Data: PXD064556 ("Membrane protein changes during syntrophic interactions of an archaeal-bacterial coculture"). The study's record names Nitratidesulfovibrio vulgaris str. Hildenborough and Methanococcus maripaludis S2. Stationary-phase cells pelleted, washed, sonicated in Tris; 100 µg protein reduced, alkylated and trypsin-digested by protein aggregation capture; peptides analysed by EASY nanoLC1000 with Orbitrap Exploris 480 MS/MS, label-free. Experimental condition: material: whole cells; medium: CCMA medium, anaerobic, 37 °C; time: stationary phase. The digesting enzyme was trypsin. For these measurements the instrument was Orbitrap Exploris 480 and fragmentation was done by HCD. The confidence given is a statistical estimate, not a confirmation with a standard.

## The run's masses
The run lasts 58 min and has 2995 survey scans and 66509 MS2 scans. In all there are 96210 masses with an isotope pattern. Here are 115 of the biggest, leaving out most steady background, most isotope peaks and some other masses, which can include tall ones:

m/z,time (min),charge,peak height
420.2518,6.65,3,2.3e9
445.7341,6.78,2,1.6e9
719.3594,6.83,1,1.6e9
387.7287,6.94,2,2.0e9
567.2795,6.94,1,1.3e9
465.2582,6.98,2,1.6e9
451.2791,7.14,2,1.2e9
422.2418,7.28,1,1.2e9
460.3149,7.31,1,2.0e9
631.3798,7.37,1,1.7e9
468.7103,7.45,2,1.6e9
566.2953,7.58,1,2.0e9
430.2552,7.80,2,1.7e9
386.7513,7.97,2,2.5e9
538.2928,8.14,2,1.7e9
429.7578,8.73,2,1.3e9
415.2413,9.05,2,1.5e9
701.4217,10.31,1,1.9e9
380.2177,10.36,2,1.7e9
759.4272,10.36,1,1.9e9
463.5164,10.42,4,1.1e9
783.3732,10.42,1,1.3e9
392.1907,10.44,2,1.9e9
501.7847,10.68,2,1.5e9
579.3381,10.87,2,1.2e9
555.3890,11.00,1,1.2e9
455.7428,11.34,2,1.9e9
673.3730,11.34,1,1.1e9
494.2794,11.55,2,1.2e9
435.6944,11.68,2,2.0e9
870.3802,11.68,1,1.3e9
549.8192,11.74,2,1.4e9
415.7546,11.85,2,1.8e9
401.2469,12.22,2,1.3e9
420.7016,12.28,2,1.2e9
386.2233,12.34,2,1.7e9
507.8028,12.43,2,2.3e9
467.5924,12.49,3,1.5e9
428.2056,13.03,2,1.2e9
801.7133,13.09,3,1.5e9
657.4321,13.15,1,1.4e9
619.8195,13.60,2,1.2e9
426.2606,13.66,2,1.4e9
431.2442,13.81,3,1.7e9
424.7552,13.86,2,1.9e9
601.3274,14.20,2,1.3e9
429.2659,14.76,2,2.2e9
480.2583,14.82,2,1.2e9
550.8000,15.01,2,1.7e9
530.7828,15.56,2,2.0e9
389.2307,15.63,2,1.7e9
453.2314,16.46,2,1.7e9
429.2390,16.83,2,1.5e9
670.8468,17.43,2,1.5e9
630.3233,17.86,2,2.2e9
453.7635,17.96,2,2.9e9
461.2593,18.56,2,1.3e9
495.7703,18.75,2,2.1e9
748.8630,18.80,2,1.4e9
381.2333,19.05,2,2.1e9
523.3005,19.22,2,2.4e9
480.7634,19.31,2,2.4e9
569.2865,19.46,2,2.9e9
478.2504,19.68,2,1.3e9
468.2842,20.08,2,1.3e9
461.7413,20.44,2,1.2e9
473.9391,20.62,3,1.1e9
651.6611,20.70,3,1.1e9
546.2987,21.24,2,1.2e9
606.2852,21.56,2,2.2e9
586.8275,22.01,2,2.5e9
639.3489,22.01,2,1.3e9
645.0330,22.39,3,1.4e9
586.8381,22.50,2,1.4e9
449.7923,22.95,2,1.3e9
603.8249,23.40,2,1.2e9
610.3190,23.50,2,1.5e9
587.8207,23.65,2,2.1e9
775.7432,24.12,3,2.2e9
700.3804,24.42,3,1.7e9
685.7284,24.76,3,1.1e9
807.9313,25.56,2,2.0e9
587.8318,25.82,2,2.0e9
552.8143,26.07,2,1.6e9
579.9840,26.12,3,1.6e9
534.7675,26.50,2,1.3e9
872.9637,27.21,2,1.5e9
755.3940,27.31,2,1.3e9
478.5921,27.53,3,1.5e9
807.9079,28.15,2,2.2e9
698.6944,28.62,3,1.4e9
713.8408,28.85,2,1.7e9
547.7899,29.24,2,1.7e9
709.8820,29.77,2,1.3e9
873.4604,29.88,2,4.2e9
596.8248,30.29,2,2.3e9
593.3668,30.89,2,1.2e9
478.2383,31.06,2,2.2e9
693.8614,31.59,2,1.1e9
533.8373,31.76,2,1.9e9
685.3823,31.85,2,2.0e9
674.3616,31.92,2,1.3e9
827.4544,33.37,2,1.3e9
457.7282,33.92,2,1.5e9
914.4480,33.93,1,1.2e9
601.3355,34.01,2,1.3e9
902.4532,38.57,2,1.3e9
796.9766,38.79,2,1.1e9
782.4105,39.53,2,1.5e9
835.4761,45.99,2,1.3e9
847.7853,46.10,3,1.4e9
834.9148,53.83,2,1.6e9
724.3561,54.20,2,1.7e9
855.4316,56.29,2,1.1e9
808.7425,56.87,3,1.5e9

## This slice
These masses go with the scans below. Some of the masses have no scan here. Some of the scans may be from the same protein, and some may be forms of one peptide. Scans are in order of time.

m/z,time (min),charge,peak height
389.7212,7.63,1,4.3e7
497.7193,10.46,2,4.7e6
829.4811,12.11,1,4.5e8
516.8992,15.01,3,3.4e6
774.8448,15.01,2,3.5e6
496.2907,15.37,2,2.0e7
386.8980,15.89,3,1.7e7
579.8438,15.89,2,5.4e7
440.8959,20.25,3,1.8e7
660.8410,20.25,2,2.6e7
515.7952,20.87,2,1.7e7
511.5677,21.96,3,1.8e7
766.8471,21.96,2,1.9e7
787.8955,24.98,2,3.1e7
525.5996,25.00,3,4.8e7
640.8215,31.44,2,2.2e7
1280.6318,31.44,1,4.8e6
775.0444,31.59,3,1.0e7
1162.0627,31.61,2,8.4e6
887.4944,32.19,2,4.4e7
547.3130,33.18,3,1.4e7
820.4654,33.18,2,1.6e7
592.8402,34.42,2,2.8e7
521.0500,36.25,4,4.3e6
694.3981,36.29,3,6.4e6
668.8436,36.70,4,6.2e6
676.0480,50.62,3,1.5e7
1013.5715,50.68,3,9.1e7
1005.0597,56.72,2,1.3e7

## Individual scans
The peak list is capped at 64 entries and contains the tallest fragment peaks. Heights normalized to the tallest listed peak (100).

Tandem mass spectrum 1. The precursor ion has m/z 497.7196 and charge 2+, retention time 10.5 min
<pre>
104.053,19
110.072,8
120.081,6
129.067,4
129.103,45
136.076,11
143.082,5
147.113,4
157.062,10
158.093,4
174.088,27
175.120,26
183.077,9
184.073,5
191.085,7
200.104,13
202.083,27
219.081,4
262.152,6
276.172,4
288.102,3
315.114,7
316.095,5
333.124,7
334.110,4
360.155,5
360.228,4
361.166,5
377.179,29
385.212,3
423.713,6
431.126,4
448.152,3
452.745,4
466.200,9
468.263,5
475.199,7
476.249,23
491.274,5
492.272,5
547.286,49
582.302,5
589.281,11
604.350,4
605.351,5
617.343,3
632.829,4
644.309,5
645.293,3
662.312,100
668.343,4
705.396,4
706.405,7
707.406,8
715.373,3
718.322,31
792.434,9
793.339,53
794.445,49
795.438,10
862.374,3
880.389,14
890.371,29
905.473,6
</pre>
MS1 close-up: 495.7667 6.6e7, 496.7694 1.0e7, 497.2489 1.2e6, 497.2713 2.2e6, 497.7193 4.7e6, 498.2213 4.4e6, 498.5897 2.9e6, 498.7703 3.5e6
Best hit: NSMDAVSDR
How sure: 0.99
Other possibilities: n/a
Peaks accounted for:
m/z 104.05: imm(M)
m/z 158.09: y1-NH3
m/z 174.09: a2
m/z 175.12: y1
m/z 184.07: b2-H2O
m/z 191.09: internal SM-CO
m/z 202.08: b2
m/z 219.08: internal SM
m/z 315.11: b3-H2O
m/z 316.10: b3-NH3
m/z 333.12: b3
m/z 334.11: internal SMD
m/z 360.16: y3-NH3
m/z 377.18: y3
m/z 431.13: b4-NH3
m/z 448.15: b4
m/z 476.25: y4
m/z 547.29: y5
m/z 644.31: y6-H2O
m/z 645.29: y6-NH3
m/z 662.31: y6
m/z 862.37: y8-H2O
m/z 880.39: y8

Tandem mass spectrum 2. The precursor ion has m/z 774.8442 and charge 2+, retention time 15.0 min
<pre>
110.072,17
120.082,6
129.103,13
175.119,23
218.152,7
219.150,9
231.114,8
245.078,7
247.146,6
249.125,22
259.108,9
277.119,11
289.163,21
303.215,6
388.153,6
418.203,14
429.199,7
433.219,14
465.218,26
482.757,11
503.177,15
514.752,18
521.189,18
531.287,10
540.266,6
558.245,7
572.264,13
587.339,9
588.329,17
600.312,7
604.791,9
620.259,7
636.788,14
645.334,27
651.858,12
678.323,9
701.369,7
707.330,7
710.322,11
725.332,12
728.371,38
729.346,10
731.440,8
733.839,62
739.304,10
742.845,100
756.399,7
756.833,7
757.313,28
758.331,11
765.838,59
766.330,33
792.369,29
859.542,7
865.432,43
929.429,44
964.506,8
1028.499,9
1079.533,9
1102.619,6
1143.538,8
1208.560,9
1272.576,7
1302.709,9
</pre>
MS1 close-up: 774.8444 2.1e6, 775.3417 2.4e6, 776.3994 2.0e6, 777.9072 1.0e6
Best hit: EFEDVHM(+15.99)NIENR
How sure: 0.99
Other possibilities: n/a
Peaks accounted for:
m/z 110.07: imm(H)
m/z 120.08: imm(F)
m/z 175.12: y1
m/z 245.08: internal ED
m/z 249.13: a2
m/z 259.11: b2-H2O
m/z 277.12: b2
m/z 289.16: y2
m/z 388.15: b3-H2O
m/z 418.20: y3
m/z 433.22: y7-CH4SO(2+)
m/z 465.22: y7(2+)
m/z 482.76: y8-CH4SO(2+)
m/z 503.18: b4-H2O
m/z 514.75: y8(2+)
m/z 521.19: b4
m/z 531.29: y4
m/z 540.27: y9-CH4SO(2+)
m/z 572.26: y9(2+)
m/z 604.79: y10-CH4SO(2+)
m/z 620.26: b5
m/z 636.79: y10(2+)
m/z 645.33: y5
m/z 678.32: y11-CH4SO(2+)
m/z 710.32: y11(2+)
m/z 728.37: y6-CH4SO
m/z 739.30: b6-H2O
m/z 742.85: parent-CH4SO(2+)
m/z 757.31: b6
m/z 765.84: parent-H2O(2+)
m/z 766.33: parent-NH3(2+)
m/z 792.37: y6
m/z 865.43: y7-CH4SO
m/z 929.43: y7
m/z 964.51: y8-CH4SO
m/z 1028.50: y8
m/z 1079.53: y9-CH4SO
m/z 1272.58: y10

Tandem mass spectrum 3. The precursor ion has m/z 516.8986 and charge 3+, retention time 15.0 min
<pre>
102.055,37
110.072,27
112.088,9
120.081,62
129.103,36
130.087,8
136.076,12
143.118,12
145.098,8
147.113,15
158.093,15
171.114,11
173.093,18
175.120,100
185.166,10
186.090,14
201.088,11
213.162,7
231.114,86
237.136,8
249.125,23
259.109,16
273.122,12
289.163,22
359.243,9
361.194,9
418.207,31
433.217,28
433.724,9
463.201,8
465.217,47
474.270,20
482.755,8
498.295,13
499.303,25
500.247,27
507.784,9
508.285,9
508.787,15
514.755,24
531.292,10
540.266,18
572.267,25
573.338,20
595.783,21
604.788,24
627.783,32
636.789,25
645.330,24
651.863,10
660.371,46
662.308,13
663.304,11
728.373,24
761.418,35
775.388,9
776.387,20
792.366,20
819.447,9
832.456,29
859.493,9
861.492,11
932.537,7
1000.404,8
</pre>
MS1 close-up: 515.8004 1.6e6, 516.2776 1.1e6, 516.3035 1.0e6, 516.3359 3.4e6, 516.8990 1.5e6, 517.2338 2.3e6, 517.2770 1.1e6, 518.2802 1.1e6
Same neutral mass as scan 2, at another charge and at about the same time. Recurring here: that scan's y3, y4, y5, y6, y7(2+), y8(2+), y9(2+) and y10(2+).
Best hit: EFEDVHM(+15.99)NIENR
How sure: 0.99
Other possibilities: n/a
Peaks accounted for:
m/z 102.06: a1
m/z 110.07: imm(H)
m/z 112.09: imm(R-NH3)
m/z 120.08: imm(F)
m/z 158.09: y1-NH3
m/z 175.12: y1
m/z 237.14: internal VH
m/z 249.13: a2
m/z 259.11: b2-H2O
m/z 289.16: y2
m/z 418.21: y3
m/z 433.22: y7-CH4SO(2+)
m/z 465.22: y7(2+)
m/z 482.76: y8-CH4SO(2+)
m/z 514.76: y8(2+)
m/z 531.29: y4
m/z 540.27: y9-CH4SO(2+)
m/z 572.27: y9(2+)
m/z 604.79: y10-CH4SO(2+)
m/z 627.78: y10-H2O(2+)
m/z 636.79: y10(2+)
m/z 645.33: y5
m/z 728.37: y6-CH4SO
m/z 792.37: y6

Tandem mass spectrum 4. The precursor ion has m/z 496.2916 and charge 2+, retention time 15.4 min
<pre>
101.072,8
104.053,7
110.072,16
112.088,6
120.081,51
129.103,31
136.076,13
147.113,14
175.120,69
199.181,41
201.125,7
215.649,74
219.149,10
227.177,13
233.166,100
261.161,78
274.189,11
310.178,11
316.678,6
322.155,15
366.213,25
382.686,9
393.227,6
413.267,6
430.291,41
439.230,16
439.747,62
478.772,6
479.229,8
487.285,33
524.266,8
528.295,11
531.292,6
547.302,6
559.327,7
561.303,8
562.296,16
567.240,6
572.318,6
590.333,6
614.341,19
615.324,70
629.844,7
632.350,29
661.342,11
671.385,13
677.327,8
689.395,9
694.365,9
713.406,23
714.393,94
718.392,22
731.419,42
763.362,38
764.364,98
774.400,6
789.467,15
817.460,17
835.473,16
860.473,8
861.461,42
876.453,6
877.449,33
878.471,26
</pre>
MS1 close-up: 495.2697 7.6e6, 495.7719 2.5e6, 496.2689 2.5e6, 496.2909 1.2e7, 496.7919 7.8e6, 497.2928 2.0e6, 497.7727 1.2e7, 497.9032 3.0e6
Best hit: LFVSDRVR
How sure: 0.99
Other possibilities: n/a
Peaks accounted for:
m/z 112.09: imm(R-NH3)
m/z 120.08: imm(F)
m/z 175.12: y1
m/z 233.17: a2
m/z 261.16: b2
m/z 274.19: y2
m/z 316.68: y5(2+)
m/z 366.21: y6(2+)
m/z 413.27: y3-NH3
m/z 430.29: y3
m/z 439.75: y7(2+)
m/z 487.29: parent-H2O(2+)
m/z 528.30: y4-NH3
m/z 614.34: y5-H2O
m/z 615.32: y5-NH3
m/z 632.35: y5
m/z 713.41: y6-H2O
m/z 714.39: y6-NH3
m/z 718.39: b6
m/z 731.42: y6
m/z 789.47: a7
m/z 817.46: b7
m/z 860.47: y7-H2O
m/z 861.46: y7-NH3

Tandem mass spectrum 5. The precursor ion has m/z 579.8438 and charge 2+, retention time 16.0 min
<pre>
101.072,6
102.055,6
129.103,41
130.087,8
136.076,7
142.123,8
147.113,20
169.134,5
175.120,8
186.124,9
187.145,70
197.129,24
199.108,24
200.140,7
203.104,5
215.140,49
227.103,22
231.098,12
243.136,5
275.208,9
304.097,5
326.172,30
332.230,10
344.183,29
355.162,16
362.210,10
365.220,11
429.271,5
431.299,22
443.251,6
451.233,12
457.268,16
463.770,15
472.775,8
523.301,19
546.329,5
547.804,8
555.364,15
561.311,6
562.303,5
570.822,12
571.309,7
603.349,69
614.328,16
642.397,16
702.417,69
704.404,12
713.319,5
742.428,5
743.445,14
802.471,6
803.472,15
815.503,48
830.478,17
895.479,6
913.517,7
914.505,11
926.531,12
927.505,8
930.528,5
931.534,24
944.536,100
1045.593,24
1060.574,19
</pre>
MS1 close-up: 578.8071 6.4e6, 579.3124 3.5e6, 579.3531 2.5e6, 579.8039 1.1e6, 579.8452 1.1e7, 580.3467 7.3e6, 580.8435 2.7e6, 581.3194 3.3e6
Best hit: LTELVGDVGKK
How sure: 0.99
Other possibilities: n/a
Peaks accounted for:
m/z 102.06: imm(E)
m/z 129.10: y1-H2O
m/z 130.09: y1-NH3
m/z 147.11: y1
m/z 186.12: internal GK
m/z 187.15: a2
m/z 197.13: b2-H2O
m/z 203.10: internal TE-CO
m/z 215.14: b2
m/z 231.10: internal TE
m/z 243.14: internal EL
m/z 275.21: y2
m/z 326.17: b3-H2O
m/z 332.23: y3
m/z 344.18: b3
m/z 429.27: a4
m/z 431.30: y4
m/z 443.25: internal TELV
m/z 457.27: b4
m/z 463.77: y9-H2O(2+)
m/z 472.78: y9(2+)
m/z 523.30: y10(2+)
m/z 546.33: y5
m/z 603.35: y6
m/z 702.42: y7
m/z 815.50: y8
m/z 926.53: y9-H2O
m/z 944.54: y9
m/z 1045.59: y10

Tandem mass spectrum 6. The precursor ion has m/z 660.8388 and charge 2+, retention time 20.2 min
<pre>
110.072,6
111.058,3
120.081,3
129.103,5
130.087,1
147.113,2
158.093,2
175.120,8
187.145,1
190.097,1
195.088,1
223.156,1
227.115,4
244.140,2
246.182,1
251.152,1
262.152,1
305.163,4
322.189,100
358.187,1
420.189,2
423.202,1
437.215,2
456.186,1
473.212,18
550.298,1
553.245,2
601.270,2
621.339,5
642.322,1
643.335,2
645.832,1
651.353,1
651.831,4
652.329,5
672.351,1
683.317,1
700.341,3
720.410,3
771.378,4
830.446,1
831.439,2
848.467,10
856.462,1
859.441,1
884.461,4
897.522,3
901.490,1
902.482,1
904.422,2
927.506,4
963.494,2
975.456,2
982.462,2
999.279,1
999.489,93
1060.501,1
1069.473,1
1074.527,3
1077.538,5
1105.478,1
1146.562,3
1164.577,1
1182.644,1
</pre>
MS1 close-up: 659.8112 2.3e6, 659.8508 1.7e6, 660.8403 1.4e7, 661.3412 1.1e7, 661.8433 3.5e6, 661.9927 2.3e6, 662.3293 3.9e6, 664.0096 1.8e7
Best hit: SRNDQVALDFR
How sure: 0.99
Other possibilities: n/a
Peaks accounted for:
m/z 120.08: imm(F)
m/z 158.09: y1-NH3
m/z 175.12: y1
m/z 227.12: b2-NH3
m/z 244.14: b2
m/z 305.16: y2-NH3
m/z 322.19: y2
m/z 358.19: b3
m/z 420.19: y3-NH3
m/z 437.22: y3
m/z 456.19: b4-NH3
m/z 473.21: b4
m/z 550.30: y4
m/z 601.27: b5
m/z 621.34: y5
m/z 651.83: parent-H2O(2+)
m/z 652.33: parent-NH3(2+)
m/z 683.32: b6-NH3
m/z 700.34: b6
m/z 720.41: y6
m/z 771.38: b7
m/z 831.44: y7-NH3
m/z 848.47: y7
m/z 856.46: a8
m/z 884.46: b8
m/z 963.49: y8
m/z 982.46: b9-NH3
m/z 999.49: b9
m/z 1060.50: y9-NH3
m/z 1077.54: y9
m/z 1146.56: b10

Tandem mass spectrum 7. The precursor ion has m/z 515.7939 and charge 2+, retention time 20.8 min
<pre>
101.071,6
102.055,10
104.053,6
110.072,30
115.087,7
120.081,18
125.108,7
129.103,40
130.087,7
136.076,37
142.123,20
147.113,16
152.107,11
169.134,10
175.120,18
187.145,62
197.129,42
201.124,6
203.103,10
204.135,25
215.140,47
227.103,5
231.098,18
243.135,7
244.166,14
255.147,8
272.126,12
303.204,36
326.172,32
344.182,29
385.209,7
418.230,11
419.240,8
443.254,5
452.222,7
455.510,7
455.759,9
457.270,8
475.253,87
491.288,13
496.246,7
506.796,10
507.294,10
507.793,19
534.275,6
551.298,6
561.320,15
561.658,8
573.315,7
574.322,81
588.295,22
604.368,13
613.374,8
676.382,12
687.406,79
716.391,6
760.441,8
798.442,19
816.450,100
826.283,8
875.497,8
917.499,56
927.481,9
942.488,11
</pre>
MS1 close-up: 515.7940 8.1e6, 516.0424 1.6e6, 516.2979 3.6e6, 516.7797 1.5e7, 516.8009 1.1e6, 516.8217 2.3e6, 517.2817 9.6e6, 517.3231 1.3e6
Compared with scan 5, this peptide measures about 128.10 Da lighter. Recurring here: scan 5's b2, b3, b4 and y1. Shifted by that mass: that scan's y3 to 204.14 (y2 here), y4 to 303.20 (y3 here), y5 to 418.23 (y4 here), y6 to 475.25 (y5 here), y7 to 574.32 (y6 here).
Best hit: LTELVGDVGK
How sure: 0.99
Other possibilities: n/a
Peaks accounted for:
m/z 102.06: imm(E)
m/z 129.10: y1-H2O
m/z 130.09: y1-NH3
m/z 147.11: y1
m/z 187.15: a2
m/z 197.13: b2-H2O
m/z 203.10: internal TE-CO
m/z 204.14: y2
m/z 215.14: b2
m/z 231.10: internal TE
m/z 243.14: internal EL
m/z 272.13: internal VGD
m/z 303.20: y3
m/z 326.17: b3-H2O
m/z 344.18: b3
m/z 385.21: internal LVGD
m/z 418.23: y4
m/z 443.25: internal TELV
m/z 457.27: b4
m/z 475.25: y5
m/z 574.32: y6
m/z 687.41: y7
m/z 798.44: y8-H2O
m/z 816.45: y8
m/z 917.50: y9

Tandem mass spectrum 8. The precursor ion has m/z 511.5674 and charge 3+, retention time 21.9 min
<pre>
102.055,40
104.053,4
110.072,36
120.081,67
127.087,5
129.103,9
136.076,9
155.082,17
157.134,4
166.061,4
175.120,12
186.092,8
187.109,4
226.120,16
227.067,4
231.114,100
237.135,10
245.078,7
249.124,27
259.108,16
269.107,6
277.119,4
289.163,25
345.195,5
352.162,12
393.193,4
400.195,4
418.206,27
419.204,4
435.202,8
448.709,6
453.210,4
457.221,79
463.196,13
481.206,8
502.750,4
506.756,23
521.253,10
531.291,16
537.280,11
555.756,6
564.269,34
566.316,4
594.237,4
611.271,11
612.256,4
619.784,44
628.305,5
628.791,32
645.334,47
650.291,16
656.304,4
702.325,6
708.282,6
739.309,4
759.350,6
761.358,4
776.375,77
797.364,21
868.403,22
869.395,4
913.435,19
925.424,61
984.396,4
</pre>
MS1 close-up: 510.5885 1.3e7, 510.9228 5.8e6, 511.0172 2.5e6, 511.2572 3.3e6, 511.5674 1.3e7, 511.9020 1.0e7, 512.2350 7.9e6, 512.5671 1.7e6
Against scan 2, this peptide measures about 15.99 Da lighter. Recurring here: scan 2's b2, y1, y2, y3, y4 and y5. Shifted by that mass, divided by the ion's charge: scan 2's y6 to 776.38, y7 to 913.44, y7(2+) to 457.22, y8(2+) to 506.76, y9(2+) to 564.27.
Best hit: EFEDVHMNIENR
How sure: 0.99
Other possibilities: n/a
Peaks accounted for:
m/z 102.06: a1
m/z 104.05: imm(M)
m/z 110.07: imm(H)
m/z 120.08: imm(F)
m/z 175.12: y1
m/z 227.07: internal ED-H2O
m/z 237.14: internal VH
m/z 245.08: internal ED
m/z 249.12: a2
m/z 259.11: b2-H2O
m/z 269.11: internal HM
m/z 277.12: b2
m/z 289.16: y2
m/z 352.16: internal DVH
m/z 400.20: y3-H2O
m/z 418.21: y3
m/z 448.71: y7-NH3(2+)
m/z 457.22: y7(2+)
m/z 481.21: internal EDVH
m/z 506.76: y8(2+)
m/z 531.29: y4
m/z 555.76: y9-NH3(2+)
m/z 564.27: y9(2+)
m/z 619.78: y10-H2O(2+)
m/z 628.31: y5-NH3
m/z 628.79: y10(2+)
m/z 645.33: y5
m/z 702.33: y11(2+)
m/z 739.31: b6-H2O
m/z 759.35: y6-NH3
m/z 776.38: y6
m/z 913.44: y7
m/z 984.40: b8-H2O

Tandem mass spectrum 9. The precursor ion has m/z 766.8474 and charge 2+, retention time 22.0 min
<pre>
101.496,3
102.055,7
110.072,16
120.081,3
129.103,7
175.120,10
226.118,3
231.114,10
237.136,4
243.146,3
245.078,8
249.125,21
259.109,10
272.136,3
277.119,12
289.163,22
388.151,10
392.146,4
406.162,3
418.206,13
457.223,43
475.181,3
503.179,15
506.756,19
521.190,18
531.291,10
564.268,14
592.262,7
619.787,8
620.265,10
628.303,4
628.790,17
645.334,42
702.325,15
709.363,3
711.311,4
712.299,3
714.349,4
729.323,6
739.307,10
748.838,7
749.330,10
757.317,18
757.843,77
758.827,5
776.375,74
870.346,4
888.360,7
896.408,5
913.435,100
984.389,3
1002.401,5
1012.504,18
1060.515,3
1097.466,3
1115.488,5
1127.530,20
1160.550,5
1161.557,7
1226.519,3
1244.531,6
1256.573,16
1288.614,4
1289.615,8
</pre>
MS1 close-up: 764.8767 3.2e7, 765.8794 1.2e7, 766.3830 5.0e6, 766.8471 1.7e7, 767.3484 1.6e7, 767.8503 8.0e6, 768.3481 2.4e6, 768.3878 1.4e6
Same neutral mass as scan 8, at another charge and at about the same time. Shared peaks include that scan's y5, y6, y7, y7(2+), y8(2+), y9(2+), y10(2+) and y11(2+).
Best hit: EFEDVHMNIENR
How sure: 0.99
Other possibilities: n/a
Peaks accounted for:
m/z 102.06: a1
m/z 110.07: imm(H)
m/z 120.08: imm(F)
m/z 175.12: y1
m/z 237.14: internal VH
m/z 245.08: internal ED
m/z 249.13: a2
m/z 259.11: b2-H2O
m/z 272.14: y2-NH3
m/z 277.12: b2
m/z 289.16: y2
m/z 388.15: b3-H2O
m/z 392.15: internal FED
m/z 406.16: b3
m/z 418.21: y3
m/z 457.22: y7(2+)
m/z 503.18: b4-H2O
m/z 506.76: y8(2+)
m/z 521.19: b4
m/z 531.29: y4
m/z 564.27: y9(2+)
m/z 592.26: a5
m/z 619.79: y10-H2O(2+)
m/z 620.27: b5
m/z 628.30: y5-NH3
m/z 628.79: y10(2+)
m/z 645.33: y5
m/z 702.33: y11(2+)
m/z 729.32: a6
m/z 739.31: b6-H2O
m/z 757.32: b6
m/z 757.84: parent-H2O(2+)
m/z 776.38: y6
m/z 870.35: b7-H2O
m/z 888.36: b7
m/z 896.41: y7-NH3
m/z 913.44: y7
m/z 984.39: b8-H2O
m/z 1002.40: b8
m/z 1012.50: y8
m/z 1115.49: b9
m/z 1127.53: y9
m/z 1226.52: b10-H2O
m/z 1244.53: b10
m/z 1256.57: y10

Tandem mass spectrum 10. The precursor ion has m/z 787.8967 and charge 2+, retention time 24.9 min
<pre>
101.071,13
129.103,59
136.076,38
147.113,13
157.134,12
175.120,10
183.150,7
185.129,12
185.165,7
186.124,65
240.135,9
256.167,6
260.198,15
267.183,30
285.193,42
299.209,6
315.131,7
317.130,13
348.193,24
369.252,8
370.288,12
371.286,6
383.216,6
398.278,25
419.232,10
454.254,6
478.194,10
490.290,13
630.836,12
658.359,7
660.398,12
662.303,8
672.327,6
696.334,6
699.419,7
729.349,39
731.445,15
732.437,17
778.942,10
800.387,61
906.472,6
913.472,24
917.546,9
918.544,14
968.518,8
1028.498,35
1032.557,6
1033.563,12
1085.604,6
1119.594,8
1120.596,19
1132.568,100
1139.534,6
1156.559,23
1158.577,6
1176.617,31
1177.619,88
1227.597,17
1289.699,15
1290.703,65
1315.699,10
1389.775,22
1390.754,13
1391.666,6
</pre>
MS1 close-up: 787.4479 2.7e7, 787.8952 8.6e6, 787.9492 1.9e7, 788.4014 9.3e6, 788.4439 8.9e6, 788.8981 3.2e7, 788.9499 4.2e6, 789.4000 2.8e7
Best hit: ALYAQDIAGSMAHAR
How sure: 0.99
Other possibilities: n/a
Peaks accounted for:
m/z 101.07: imm(Q)
m/z 136.08: imm(Y)
m/z 157.13: a2
m/z 175.12: y1
m/z 185.13: b2
m/z 315.13: internal AQD
m/z 348.19: b3
m/z 383.22: y3
m/z 419.23: b4
m/z 454.25: y4
m/z 478.19: internal YAQD
m/z 672.33: y6
m/z 729.35: y7
m/z 800.39: y8
m/z 913.47: y9
m/z 1028.50: y10
m/z 1139.53: y11-NH3
m/z 1156.56: y11
m/z 1227.60: y12
Likely interfering peptide: GKVLGSDSVAGLTEIK, charge 2, m/z 787.45; its peaks: y1 147.11, b2 186.12, y2 260.20, b3 285.19, b4 398.28, y4 490.29, y6 660.40, y10 1032.56, y11 1119.59, y12 1176.62, y13 1289.70

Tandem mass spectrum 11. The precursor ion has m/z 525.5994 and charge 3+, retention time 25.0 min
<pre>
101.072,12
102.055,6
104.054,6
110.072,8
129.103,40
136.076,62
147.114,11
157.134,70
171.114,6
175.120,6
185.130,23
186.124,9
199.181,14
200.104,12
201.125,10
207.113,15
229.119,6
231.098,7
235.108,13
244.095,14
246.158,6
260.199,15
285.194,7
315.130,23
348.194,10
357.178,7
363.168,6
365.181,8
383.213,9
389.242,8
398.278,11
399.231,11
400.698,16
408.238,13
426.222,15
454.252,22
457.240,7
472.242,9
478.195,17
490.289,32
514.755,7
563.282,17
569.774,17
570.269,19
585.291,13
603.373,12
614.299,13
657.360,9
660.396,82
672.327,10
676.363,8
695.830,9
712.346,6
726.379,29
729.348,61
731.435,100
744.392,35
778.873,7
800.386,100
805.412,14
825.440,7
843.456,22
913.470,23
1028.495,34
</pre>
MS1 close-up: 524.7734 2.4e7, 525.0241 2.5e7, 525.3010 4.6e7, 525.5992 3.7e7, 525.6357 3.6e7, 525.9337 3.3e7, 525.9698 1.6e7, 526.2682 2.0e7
Same neutral mass as scan 10, at another charge and at about the same time. Recurring here: scan 10's y1, y3, y4, y6, y7, y8, y9 and y10.
Best hit: ALYAQDIAGSMAHAR
How sure: 0.99
Other possibilities: n/a
Peaks accounted for:
m/z 101.07: imm(Q)
m/z 104.05: imm(M)
m/z 110.07: imm(H)
m/z 136.08: imm(Y)
m/z 157.13: a2
m/z 175.12: y1
m/z 185.13: b2
m/z 200.10: internal AQ
m/z 201.13: internal DI-CO
m/z 207.11: internal YA-CO
m/z 229.12: internal DI
m/z 235.11: internal YA
m/z 244.10: internal QD
m/z 246.16: y2
m/z 315.13: internal AQD
m/z 348.19: b3
m/z 357.18: internal QDI
m/z 363.17: internal YAQ
m/z 365.18: y7(2+)
m/z 383.21: y3
m/z 400.70: y8(2+)
m/z 454.25: y4
m/z 457.24: y9(2+)
m/z 478.20: internal YAQD
m/z 514.76: y10(2+)
m/z 569.77: y11-H2O(2+)
m/z 570.27: y11-NH3(2+)
m/z 585.29: y5
m/z 614.30: y12(2+)
m/z 672.33: y6
m/z 695.83: y13(2+)
m/z 729.35: y7
m/z 800.39: y8
m/z 913.47: y9
m/z 1028.50: y10
Likely interfering peptide: GKVLGSDSVAGLTEIK, charge 3, m/z 525.30; its peaks: y1 147.11, b2 186.12, y2 260.20, b3 285.19, y3 389.24, b4 398.28, y4 490.29, y5 603.37, b7 657.36, y6 660.40, y7 731.44, b8 744.39, b9 843.46

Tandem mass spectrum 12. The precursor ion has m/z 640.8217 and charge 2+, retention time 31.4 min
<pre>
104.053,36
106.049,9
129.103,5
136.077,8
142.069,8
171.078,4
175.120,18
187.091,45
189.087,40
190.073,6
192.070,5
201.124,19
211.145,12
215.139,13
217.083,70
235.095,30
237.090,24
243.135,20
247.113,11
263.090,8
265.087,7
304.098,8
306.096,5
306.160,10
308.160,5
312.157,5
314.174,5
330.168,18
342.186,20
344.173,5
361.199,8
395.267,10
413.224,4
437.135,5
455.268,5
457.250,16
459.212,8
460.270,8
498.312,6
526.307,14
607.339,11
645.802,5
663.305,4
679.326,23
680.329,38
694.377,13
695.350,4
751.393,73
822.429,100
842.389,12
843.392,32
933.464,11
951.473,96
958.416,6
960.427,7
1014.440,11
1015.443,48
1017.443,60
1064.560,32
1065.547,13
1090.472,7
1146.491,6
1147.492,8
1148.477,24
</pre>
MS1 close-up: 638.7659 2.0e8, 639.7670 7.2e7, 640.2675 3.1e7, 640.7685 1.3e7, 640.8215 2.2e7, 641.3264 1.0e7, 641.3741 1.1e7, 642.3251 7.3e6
Best hit: SEIEAGSFVWR
How sure: 0.99
Other possibilities: n/a
Peaks accounted for:
m/z 175.12: y1
m/z 189.09: a2
m/z 215.14: internal EI-CO
m/z 217.08: b2
m/z 243.14: internal EI
m/z 312.16: b3-H2O
m/z 314.17: internal IEA
m/z 330.17: b3
m/z 344.17: y2-NH3
m/z 361.20: y2
m/z 459.21: b4
m/z 460.27: y3
m/z 607.34: y4
m/z 694.38: y5
m/z 751.39: y6
m/z 822.43: y7
m/z 933.46: y8-H2O
m/z 951.47: y8
m/z 1064.56: y9

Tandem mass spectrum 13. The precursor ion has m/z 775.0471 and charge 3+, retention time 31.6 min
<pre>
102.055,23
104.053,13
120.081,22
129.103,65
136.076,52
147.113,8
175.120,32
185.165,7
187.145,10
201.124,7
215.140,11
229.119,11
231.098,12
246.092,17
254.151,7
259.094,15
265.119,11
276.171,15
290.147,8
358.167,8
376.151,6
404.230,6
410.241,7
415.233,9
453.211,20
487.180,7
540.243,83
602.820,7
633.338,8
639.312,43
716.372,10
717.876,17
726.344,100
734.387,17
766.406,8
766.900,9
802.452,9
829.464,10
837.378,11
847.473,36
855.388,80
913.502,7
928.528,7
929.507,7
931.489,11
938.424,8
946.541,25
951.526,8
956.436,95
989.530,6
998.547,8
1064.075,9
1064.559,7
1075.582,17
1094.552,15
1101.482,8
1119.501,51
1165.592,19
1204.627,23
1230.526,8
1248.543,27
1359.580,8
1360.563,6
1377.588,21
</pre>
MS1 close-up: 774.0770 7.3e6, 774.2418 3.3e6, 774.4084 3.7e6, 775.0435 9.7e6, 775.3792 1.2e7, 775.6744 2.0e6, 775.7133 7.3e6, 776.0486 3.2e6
Best hit: FKQGTATLVEEYTESVSYDR
How sure: 0.99
Other possibilities: n/a
Peaks accounted for:
m/z 102.06: imm(E)
m/z 120.08: imm(F)
m/z 136.08: imm(Y)
m/z 175.12: y1
m/z 187.15: internal TL-CO
m/z 201.12: internal VE-CO
m/z 215.14: internal TL
m/z 229.12: internal VE
m/z 231.10: internal TE
m/z 259.09: internal EE
m/z 265.12: internal YT
m/z 276.17: b2
m/z 290.15: y2
m/z 404.23: b3
m/z 415.23: b8-H2O(2+)
m/z 453.21: y3
m/z 540.24: y4
m/z 602.82: b11(2+)
m/z 633.34: b6
m/z 639.31: y5
m/z 716.37: b7-H2O
m/z 726.34: y6
m/z 734.39: b7
m/z 829.46: b8-H2O
m/z 837.38: y7-H2O
m/z 847.47: b8
m/z 855.39: y7
m/z 928.53: b9-H2O
m/z 929.51: b9-NH3
m/z 938.42: y8-H2O
m/z 946.54: b9
m/z 956.44: y8
m/z 1075.58: b10
m/z 1101.48: y9-H2O
m/z 1119.50: y9
m/z 1204.63: b11
m/z 1230.53: y10-H2O
m/z 1248.54: y10
m/z 1359.58: y11-H2O
m/z 1360.56: y11-NH3
m/z 1377.59: y11

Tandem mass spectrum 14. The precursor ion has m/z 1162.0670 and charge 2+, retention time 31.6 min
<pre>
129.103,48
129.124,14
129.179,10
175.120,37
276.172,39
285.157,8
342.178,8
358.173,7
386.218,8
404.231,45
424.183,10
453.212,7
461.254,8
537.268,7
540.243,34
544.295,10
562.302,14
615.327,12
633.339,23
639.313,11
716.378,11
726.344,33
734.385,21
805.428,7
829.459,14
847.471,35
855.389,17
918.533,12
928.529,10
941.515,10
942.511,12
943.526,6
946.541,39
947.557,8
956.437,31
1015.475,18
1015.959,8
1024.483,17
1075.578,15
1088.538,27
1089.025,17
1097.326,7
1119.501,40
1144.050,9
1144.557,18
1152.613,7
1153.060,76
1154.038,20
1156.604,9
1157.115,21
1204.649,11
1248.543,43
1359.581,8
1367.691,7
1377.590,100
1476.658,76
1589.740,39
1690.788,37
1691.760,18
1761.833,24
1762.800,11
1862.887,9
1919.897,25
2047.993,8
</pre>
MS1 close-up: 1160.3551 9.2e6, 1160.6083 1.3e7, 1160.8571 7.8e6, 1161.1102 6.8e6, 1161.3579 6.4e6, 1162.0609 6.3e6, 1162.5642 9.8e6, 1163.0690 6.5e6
Same neutral mass as scan 13, in a different charge state and at about the same time. The peaks in common include that scan's y4, y5, y6, y7, y8, y9, y10 and y11.
Best hit: FKQGTATLVEEYTESVSYDR
How sure: 0.99
Other possibilities: n/a
Peaks accounted for:
m/z 175.12: y1
m/z 276.17: b2
m/z 358.17: internal QGTA
m/z 386.22: b3-H2O
m/z 404.23: b3
m/z 453.21: y3
m/z 461.25: b4
m/z 540.24: y4
m/z 544.30: b5-H2O
m/z 562.30: b5
m/z 615.33: b6-H2O
m/z 633.34: b6
m/z 639.31: y5
m/z 716.38: b7-H2O
m/z 726.34: y6
m/z 734.39: b7
m/z 829.46: b8-H2O
m/z 847.47: b8
m/z 855.39: y7
m/z 928.53: b9-H2O
m/z 946.54: b9
m/z 956.44: y8
m/z 1015.48: y18-H2O(2+)
m/z 1015.96: y18-NH3(2+)
m/z 1024.48: y18(2+)
m/z 1075.58: b10
m/z 1088.54: y19(2+)
m/z 1119.50: y9
m/z 1153.06: parent-H2O(2+)
m/z 1248.54: y10
m/z 1359.58: y11-H2O
m/z 1367.69: b12
m/z 1377.59: y11
m/z 1476.66: y12
m/z 1589.74: y13
m/z 1690.79: y14
m/z 1761.83: y15
m/z 1862.89: y16
m/z 1919.90: y17

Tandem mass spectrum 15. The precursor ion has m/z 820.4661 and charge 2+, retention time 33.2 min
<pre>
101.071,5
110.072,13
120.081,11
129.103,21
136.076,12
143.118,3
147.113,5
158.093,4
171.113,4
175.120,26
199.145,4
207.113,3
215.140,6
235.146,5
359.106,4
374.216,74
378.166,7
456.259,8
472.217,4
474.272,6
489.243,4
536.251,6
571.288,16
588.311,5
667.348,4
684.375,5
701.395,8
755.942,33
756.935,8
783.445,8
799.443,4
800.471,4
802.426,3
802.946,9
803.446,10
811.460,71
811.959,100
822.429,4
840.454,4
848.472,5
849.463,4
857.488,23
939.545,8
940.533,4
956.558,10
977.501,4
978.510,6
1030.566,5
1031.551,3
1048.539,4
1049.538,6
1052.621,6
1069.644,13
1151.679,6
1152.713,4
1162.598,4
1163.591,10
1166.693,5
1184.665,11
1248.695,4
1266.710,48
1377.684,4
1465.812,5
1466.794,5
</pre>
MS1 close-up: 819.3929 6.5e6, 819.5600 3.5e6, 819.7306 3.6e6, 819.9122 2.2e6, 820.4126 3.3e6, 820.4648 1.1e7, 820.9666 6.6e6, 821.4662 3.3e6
Best hit: ELGRDLVGVIVDQAR
How sure: 0.99
Other possibilities: n/a
Peaks accounted for:
m/z 101.07: imm(Q)
m/z 143.12: internal LG-CO
m/z 158.09: y1-NH3
m/z 171.11: internal LG
m/z 175.12: y1
m/z 215.14: a2
m/z 374.22: y3
m/z 456.26: b4
m/z 472.22: y4-NH3
m/z 489.24: y4
m/z 571.29: b5
m/z 588.31: y5
m/z 667.35: b6-NH3
m/z 684.38: b6
m/z 701.40: y6
m/z 755.94: y14(2+)
m/z 783.45: b7
m/z 800.47: y7
m/z 811.46: parent-H2O(2+)
m/z 811.96: parent-NH3(2+)
m/z 840.45: b8
m/z 857.49: y8
m/z 956.56: y9
m/z 1052.62: b10
m/z 1069.64: y10
m/z 1151.68: b11
m/z 1184.67: y11
m/z 1248.70: b12-H2O
m/z 1266.71: b12
m/z 1465.81: b14

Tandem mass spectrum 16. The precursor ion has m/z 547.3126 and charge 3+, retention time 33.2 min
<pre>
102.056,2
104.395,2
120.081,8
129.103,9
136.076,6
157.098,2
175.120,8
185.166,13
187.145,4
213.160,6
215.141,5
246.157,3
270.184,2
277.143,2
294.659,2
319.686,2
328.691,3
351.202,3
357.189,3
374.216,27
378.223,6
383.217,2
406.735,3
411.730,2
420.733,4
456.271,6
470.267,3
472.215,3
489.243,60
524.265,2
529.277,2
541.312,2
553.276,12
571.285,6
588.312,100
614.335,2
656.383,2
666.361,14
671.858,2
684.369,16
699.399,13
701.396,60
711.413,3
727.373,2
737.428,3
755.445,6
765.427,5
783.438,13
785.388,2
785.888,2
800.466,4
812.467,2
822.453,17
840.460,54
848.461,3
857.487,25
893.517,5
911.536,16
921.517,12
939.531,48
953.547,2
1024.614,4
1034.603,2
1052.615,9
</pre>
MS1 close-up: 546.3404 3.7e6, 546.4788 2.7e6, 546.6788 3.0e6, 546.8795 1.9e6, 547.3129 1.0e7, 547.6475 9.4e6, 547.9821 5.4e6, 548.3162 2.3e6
Same neutral mass as scan 15, in a different charge state and at about the same time. Recurring here: that scan's b10, y1, y3, y4, y5, y6, y7 and y8.
Best hit: ELGRDLVGVIVDQAR
How sure: 0.99
Other possibilities: n/a
Peaks accounted for:
m/z 102.06: a1
m/z 129.10: internal VG-CO
m/z 157.10: internal VG
m/z 175.12: y1
m/z 185.17: internal LV-CO
m/z 213.16: internal LV
m/z 215.14: a2
m/z 246.16: y2
m/z 270.18: internal LVG
m/z 277.14: b5-H2O(2+)
m/z 294.66: y5(2+)
m/z 351.20: y6(2+)
m/z 357.19: y3-NH3
m/z 374.22: y3
m/z 383.22: b7-H2O(2+)
m/z 411.73: b8-H2O(2+)
m/z 420.73: b8(2+)
m/z 470.27: b9(2+)
m/z 472.22: y4-NH3
m/z 489.24: y4
m/z 541.31: parent-H2O(3+)
m/z 553.28: b5-H2O
m/z 571.29: b5
m/z 588.31: y5
m/z 666.36: b6-H2O
m/z 684.37: b6
m/z 699.40: y13(2+)
m/z 701.40: y6
m/z 755.45: a7
m/z 765.43: b7-H2O
m/z 783.44: b7
m/z 800.47: y7
m/z 812.47: a8
m/z 822.45: b8-H2O
m/z 840.46: b8
m/z 857.49: y8
m/z 911.54: a9
m/z 921.52: b9-H2O
m/z 939.53: b9
m/z 1024.61: a10
m/z 1034.60: b10-H2O
m/z 1052.62: b10

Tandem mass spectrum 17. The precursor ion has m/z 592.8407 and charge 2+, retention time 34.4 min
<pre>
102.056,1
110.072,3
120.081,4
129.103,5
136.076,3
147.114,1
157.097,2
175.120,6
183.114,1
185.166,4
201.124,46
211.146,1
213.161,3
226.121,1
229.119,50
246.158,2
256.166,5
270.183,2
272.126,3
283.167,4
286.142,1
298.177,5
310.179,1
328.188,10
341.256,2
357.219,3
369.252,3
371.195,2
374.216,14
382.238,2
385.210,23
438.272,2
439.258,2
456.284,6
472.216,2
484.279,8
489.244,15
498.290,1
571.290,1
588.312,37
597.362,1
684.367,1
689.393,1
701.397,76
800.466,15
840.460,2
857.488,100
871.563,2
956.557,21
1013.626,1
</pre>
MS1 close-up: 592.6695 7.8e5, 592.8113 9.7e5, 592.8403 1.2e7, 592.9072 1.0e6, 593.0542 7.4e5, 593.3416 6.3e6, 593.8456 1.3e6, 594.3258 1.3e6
Relative to scan 16, this peptide measures about 455.25 Da lighter. The peaks in common include scan 16's y1, y2, y3, y4, y5, y6, y7 and y8. Moved by the same mass: scan 16's b6 to 229.12 (b2 here), b7 to 328.19 (b3 here), b8 to 385.21 (b4 here), b9 to 484.28 (b5 here), b10 to 597.36 (b6 here).
Best hit: DLVGVIVDQAR
How sure: 0.99
Other possibilities: n/a
Peaks accounted for:
m/z 129.10: internal VG-CO
m/z 157.10: internal VG
m/z 175.12: y1
m/z 185.17: internal LV-CO
m/z 201.12: a2
m/z 213.16: internal LV
m/z 229.12: b2
m/z 246.16: y2
m/z 256.17: internal VGV
m/z 270.18: internal LVG
m/z 310.18: b3-H2O
m/z 328.19: b3
m/z 369.25: internal LVGV
m/z 374.22: y3
m/z 385.21: b4
m/z 456.28: a5
m/z 472.22: y4-NH3
m/z 484.28: b5
m/z 489.24: y4
m/z 571.29: y5-NH3
m/z 588.31: y5
m/z 597.36: b6
m/z 684.37: y6-NH3
m/z 701.40: y6
m/z 800.47: y7
m/z 840.46: y8-NH3
m/z 857.49: y8
m/z 956.56: y9

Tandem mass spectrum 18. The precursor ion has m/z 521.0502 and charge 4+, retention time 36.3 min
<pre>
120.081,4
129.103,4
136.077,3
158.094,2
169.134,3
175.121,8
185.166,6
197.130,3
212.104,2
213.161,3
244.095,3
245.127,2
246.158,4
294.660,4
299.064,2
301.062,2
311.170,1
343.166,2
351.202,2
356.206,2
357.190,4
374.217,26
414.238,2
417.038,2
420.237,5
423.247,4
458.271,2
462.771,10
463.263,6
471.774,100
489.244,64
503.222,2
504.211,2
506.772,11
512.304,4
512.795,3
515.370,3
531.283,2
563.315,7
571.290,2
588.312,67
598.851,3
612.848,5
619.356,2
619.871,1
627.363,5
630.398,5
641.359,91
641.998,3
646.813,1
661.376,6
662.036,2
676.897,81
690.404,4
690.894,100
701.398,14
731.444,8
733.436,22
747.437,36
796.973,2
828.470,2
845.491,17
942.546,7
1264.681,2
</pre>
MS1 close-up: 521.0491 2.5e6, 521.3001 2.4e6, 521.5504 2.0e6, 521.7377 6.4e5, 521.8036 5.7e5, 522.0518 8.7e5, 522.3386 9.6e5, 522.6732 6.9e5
Relative to scan 15, the neutral mass is about 441.25 Da heavier. Shared peaks include scan 15's y1, y3, y4, y5 and y6.
Best hit: VWRELGRDLVGVIVDQAR
How sure: 0.99
Other possibilities: n/a
Peaks accounted for:
m/z 158.09: y1-NH3
m/z 175.12: y1
m/z 185.17: internal LV-CO
m/z 213.16: internal LV
m/z 244.10: internal DQ
m/z 245.13: y4(2+)
m/z 246.16: y2
m/z 294.66: y5(2+)
m/z 343.17: internal VDQ
m/z 351.20: y6(2+)
m/z 356.21: y3-H2O
m/z 357.19: y3-NH3
m/z 374.22: y3
m/z 489.24: y4
m/z 506.77: b8(2+)
m/z 563.32: b9(2+)
m/z 588.31: y5
m/z 612.85: b10(2+)
m/z 641.36: b11(2+)
m/z 661.38: y17(3+)
m/z 690.89: b12(2+)
m/z 701.40: y6
m/z 747.44: b13(2+)
m/z 796.97: b14(2+)
m/z 1264.68: b11-NH3

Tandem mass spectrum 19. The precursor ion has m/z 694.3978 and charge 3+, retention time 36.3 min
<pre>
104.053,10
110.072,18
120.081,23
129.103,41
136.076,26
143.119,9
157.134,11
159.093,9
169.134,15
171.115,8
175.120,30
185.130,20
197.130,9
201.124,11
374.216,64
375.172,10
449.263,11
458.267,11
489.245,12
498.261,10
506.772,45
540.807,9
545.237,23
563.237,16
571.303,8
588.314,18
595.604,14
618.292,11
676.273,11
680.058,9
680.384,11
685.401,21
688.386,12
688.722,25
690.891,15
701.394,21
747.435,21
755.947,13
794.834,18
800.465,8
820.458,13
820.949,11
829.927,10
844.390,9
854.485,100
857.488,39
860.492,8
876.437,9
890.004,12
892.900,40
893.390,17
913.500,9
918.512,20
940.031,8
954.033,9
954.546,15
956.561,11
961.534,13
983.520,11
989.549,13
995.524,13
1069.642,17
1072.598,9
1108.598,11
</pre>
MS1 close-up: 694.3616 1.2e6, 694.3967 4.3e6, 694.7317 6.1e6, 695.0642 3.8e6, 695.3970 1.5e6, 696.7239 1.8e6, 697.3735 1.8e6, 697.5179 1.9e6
Same neutral mass as scan 18, in a different charge state and at about the same time. Shared peaks include scan 18's b8(2+), b12(2+), b13(2+), y1, y3, y4, y5 and y6.
Best hit: VWRELGRDLVGVIVDQAR
How sure: 0.99
Other possibilities: n/a
Peaks accounted for:
m/z 143.12: internal LG-CO
m/z 159.09: imm(W)
m/z 171.12: internal LG
m/z 175.12: y1
m/z 374.22: y3
m/z 449.26: b7(2+)
m/z 489.25: y4
m/z 498.26: b8-NH3(2+)
m/z 506.77: b8(2+)
m/z 571.30: b4
m/z 588.31: y5
m/z 688.39: parent-H2O(3+)
m/z 688.72: parent-NH3(3+)
m/z 690.89: b12(2+)
m/z 701.39: y6
m/z 747.44: b13(2+)
m/z 755.95: y14(2+)
m/z 800.47: y7
m/z 820.46: y15(2+)
m/z 854.49: b15(2+)
m/z 857.49: y8
m/z 890.00: y16-NH3(2+)
m/z 918.51: b16(2+)
m/z 954.03: b17(2+)
m/z 956.56: y9
m/z 995.52: b8-NH3
m/z 1069.64: y10
m/z 1108.60: b9-NH3

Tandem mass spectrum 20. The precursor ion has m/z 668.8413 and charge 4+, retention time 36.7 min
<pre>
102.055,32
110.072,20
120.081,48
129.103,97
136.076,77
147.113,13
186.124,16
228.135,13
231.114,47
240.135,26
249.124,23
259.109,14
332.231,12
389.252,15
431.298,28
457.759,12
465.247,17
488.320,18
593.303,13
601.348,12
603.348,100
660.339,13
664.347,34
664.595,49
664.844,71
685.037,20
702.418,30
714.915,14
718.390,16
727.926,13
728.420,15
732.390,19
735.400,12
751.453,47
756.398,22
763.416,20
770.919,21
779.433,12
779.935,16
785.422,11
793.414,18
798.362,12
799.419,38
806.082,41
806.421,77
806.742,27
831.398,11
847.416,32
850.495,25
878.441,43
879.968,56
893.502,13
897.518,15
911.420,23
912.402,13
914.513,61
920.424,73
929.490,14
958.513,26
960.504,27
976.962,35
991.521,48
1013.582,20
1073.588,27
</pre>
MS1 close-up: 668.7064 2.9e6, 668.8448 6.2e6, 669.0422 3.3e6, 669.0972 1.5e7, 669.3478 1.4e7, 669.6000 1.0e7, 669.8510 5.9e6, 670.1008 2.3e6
Compared with scan 5, this peptide measures about 1513.66 Da heavier. Shared peaks include that scan's y1, y3, y4, y6 and y7.
Best hit: EFEDVHMNIENRLTELVGDVGKK
How sure: 0.99
Other possibilities: n/a
Peaks accounted for:
m/z 102.06: a1
m/z 110.07: imm(H)
m/z 120.08: imm(F)
m/z 129.10: y1-H2O
m/z 147.11: y1
m/z 249.12: a2
m/z 259.11: b2-H2O
m/z 332.23: y3
m/z 431.30: y4
m/z 603.35: y6
m/z 664.35: parent-H2O(4+)
m/z 664.60: parent-H2O(4+) iso1
m/z 664.84: parent-H2O(4+) iso2
m/z 685.04: y18(3+)
m/z 702.42: y7
m/z 714.92: y13(2+)
m/z 756.40: y20(3+)
m/z 770.92: y14-NH3(2+)
m/z 779.43: y14(2+)
m/z 779.94: y14(2+) iso1
m/z 799.42: y21(3+)
m/z 920.42: b15-H2O(2+)
m/z 958.51: y17(2+)
m/z 976.96: b16-H2O(2+)

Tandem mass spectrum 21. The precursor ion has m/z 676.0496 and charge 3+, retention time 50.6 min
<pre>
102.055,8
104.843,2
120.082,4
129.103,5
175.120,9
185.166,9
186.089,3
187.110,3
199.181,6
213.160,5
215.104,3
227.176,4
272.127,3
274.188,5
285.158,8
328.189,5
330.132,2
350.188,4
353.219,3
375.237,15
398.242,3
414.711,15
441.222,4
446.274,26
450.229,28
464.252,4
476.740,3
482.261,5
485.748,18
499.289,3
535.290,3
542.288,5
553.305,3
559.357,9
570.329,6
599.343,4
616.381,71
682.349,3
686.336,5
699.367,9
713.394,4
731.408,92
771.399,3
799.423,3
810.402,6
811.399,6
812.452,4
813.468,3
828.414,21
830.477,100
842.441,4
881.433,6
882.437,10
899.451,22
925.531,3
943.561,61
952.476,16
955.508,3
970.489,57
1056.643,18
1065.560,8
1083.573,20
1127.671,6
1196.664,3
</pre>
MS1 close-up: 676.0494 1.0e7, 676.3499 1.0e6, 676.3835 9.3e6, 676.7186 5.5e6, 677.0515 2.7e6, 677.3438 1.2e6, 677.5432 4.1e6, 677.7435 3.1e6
Best hit: QGVLTAEEAAIIVDGLATVR
How sure: 0.99
Other possibilities: n/a
Peaks accounted for:
m/z 102.06: imm(E)
m/z 175.12: y1
m/z 185.17: internal VL-CO
m/z 186.09: b2
m/z 187.11: internal VD-CO
m/z 199.18: internal II-CO
m/z 213.16: internal VL
m/z 215.10: internal VD
m/z 227.18: internal II
m/z 272.13: internal EAA
m/z 274.19: y2
m/z 285.16: b3
m/z 328.19: internal IVD
m/z 330.13: internal AEE
m/z 375.24: y3
m/z 398.24: b4
m/z 446.27: y4
m/z 482.26: b5-NH3
m/z 499.29: b5
m/z 553.31: b6-NH3
m/z 559.36: y5
m/z 570.33: b6
m/z 616.38: y6
m/z 682.35: b7-NH3
m/z 699.37: b7
m/z 713.39: y7-H2O
m/z 731.41: y7
m/z 810.40: b8-H2O
m/z 811.40: b8-H2O iso1
m/z 828.41: b8
m/z 830.48: y8
m/z 881.43: b9-H2O
m/z 899.45: b9
m/z 943.56: y9
m/z 952.48: b10-H2O
m/z 970.49: b10
m/z 1056.64: y10
m/z 1065.56: b11-H2O
m/z 1083.57: b11
m/z 1196.66: b12

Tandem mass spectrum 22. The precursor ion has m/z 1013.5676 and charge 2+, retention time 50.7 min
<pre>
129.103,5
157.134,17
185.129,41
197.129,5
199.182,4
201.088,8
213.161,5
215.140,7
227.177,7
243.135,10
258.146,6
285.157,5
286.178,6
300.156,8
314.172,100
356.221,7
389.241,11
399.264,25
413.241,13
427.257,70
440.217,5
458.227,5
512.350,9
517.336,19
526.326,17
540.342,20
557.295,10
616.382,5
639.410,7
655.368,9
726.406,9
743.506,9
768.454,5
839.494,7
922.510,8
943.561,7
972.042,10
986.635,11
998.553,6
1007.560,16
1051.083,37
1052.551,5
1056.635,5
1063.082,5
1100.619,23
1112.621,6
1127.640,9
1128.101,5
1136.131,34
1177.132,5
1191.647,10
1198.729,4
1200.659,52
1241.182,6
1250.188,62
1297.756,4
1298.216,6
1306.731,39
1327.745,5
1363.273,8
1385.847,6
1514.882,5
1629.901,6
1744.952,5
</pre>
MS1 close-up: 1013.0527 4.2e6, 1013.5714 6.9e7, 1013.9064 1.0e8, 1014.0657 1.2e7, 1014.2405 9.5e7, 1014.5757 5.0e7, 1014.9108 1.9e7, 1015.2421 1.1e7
The same neutral mass as scan 21, in a different charge state and at about the same time. The peaks in common include scan 21's b3, y6, y9 and y10.
Best hit: QGVLTAEEAAIIVDGLATVR
How sure: 0.70
Other possibilities: n/a
Peaks accounted for:
m/z 285.16: b3
m/z 616.38: y6
m/z 655.37: y13-H2O(2+)
m/z 943.56: y9
m/z 1056.64: y10
m/z 1198.73: y12
m/z 1327.75: y13
Likely interfering peptide: LAEIIVEAVSAVVDDEGKVDKDLIKIEK, charge 3, m/z 1013.57; its peaks: b2 185.13, b3 314.17, y3 389.24, b4 427.26, y4 517.34, b5 540.34, b6 639.41, y6 743.51, b7 768.45, b8 839.49, y8 986.64, y12 1385.85, y13 1514.88, y15 1744.95

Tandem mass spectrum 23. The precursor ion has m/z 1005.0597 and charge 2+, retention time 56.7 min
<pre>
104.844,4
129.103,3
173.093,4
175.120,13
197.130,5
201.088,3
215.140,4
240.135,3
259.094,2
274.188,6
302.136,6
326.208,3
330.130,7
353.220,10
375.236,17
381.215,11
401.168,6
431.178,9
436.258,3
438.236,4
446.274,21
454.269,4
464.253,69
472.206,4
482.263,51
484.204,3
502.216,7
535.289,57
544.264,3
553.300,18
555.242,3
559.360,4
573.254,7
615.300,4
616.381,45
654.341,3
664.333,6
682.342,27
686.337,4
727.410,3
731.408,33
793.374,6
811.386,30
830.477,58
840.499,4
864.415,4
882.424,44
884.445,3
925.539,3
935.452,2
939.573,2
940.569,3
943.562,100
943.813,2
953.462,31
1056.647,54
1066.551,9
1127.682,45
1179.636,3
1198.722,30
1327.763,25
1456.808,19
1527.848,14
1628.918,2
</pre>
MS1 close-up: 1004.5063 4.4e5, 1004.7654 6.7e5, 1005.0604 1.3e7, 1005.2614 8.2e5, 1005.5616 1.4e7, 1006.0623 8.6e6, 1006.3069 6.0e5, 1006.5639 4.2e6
Relative to scan 21, the neutral mass is about 17.02 Da lighter. Shared peaks include that scan's y3, y4, y5, y6, y7, y8, y9 and y10. Shifted by that mass: that scan's b4 to 381.22, b5 to 482.26, b6 to 553.30, b7 to 682.34, b8 to 811.39.
Best hit: (-17.03)-QGVLTAEEAAIIVDGLATVR
How sure: 0.99
Other possibilities: n/a
Peaks accounted for:
m/z 173.09: internal TA
m/z 175.12: y1
m/z 197.13: internal LT-H2O
m/z 201.09: internal AE
m/z 215.14: internal LT
m/z 240.14: a3
m/z 259.09: internal EE
m/z 274.19: y2
m/z 302.14: internal TAE
m/z 330.13: internal AEE
m/z 353.22: a4
m/z 375.24: y3
m/z 381.22: b4
m/z 401.17: internal AEEA
m/z 431.18: internal TAEE
m/z 446.27: y4
m/z 454.27: a5
m/z 464.25: b5-H2O
m/z 482.26: b5
m/z 535.29: b6-H2O
m/z 553.30: b6
m/z 559.36: y5
m/z 616.38: y6
m/z 664.33: b7-H2O
m/z 682.34: b7
m/z 731.41: y7
m/z 793.37: b8-H2O
m/z 811.39: b8
m/z 830.48: y8
m/z 864.42: b9-H2O
m/z 882.42: b9
m/z 935.45: b10-H2O
m/z 943.56: y9
m/z 953.46: b10
m/z 1056.65: y10
m/z 1066.55: b11
m/z 1127.68: y11
m/z 1179.64: b12
m/z 1198.72: y12
m/z 1327.76: y13
m/z 1456.81: y14
m/z 1527.85: y15

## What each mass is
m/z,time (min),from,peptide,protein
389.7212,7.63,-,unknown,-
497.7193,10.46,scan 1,NSMDAVSDR,argH
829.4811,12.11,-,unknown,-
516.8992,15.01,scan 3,EFEDVHM(+15.99)NIENR,argH
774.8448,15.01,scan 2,EFEDVHM(+15.99)NIENR,argH
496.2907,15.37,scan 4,LFVSDRVR,argH
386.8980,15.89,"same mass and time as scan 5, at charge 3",LTELVGDVGKK,argH
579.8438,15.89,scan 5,LTELVGDVGKK,argH
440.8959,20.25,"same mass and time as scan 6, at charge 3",SRNDQVALDFR,argH
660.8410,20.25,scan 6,SRNDQVALDFR,argH
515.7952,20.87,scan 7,LTELVGDVGK,argH
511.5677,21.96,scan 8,EFEDVHMNIENR,argH
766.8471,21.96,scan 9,EFEDVHMNIENR,argH
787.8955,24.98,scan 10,ALYAQDIAGSMAHAR,argH
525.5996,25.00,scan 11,ALYAQDIAGSMAHAR,argH
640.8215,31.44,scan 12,SEIEAGSFVWR,argH
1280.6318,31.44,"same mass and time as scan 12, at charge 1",SEIEAGSFVWR,argH
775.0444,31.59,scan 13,FKQGTATLVEEYTESVSYDR,argH
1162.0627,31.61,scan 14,FKQGTATLVEEYTESVSYDR,argH
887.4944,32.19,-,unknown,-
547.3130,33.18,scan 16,ELGRDLVGVIVDQAR,argH
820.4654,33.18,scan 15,ELGRDLVGVIVDQAR,argH
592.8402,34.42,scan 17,DLVGVIVDQAR,argH
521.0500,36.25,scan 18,VWRELGRDLVGVIVDQAR,argH
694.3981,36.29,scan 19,VWRELGRDLVGVIVDQAR,argH
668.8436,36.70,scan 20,EFEDVHMNIENRLTELVGDVGKK,argH
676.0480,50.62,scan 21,QGVLTAEEAAIIVDGLATVR,argH
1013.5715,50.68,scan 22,QGVLTAEEAAIIVDGLATVR (uncertain),"argH, if the peptide is right"
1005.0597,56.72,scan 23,(-17.03)-QGVLTAEEAAIIVDGLATVR,argH

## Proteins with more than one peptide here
- Scans 1, 2, 3, 4, 5, 6, 7, 8, 9, 10, 11, 12, 13, 14, 15, 16, 17, 18, 19, 20, 21 and 23: 14 peptides of Argininosuccinate lyase (argH, Q72D36, Nitratidesulfovibrio vulgaris). These scans cover residues 11-45, 50-80, 82-104, 110-146 and 226-234 of its 460 residues. Scan 22 may belong here too.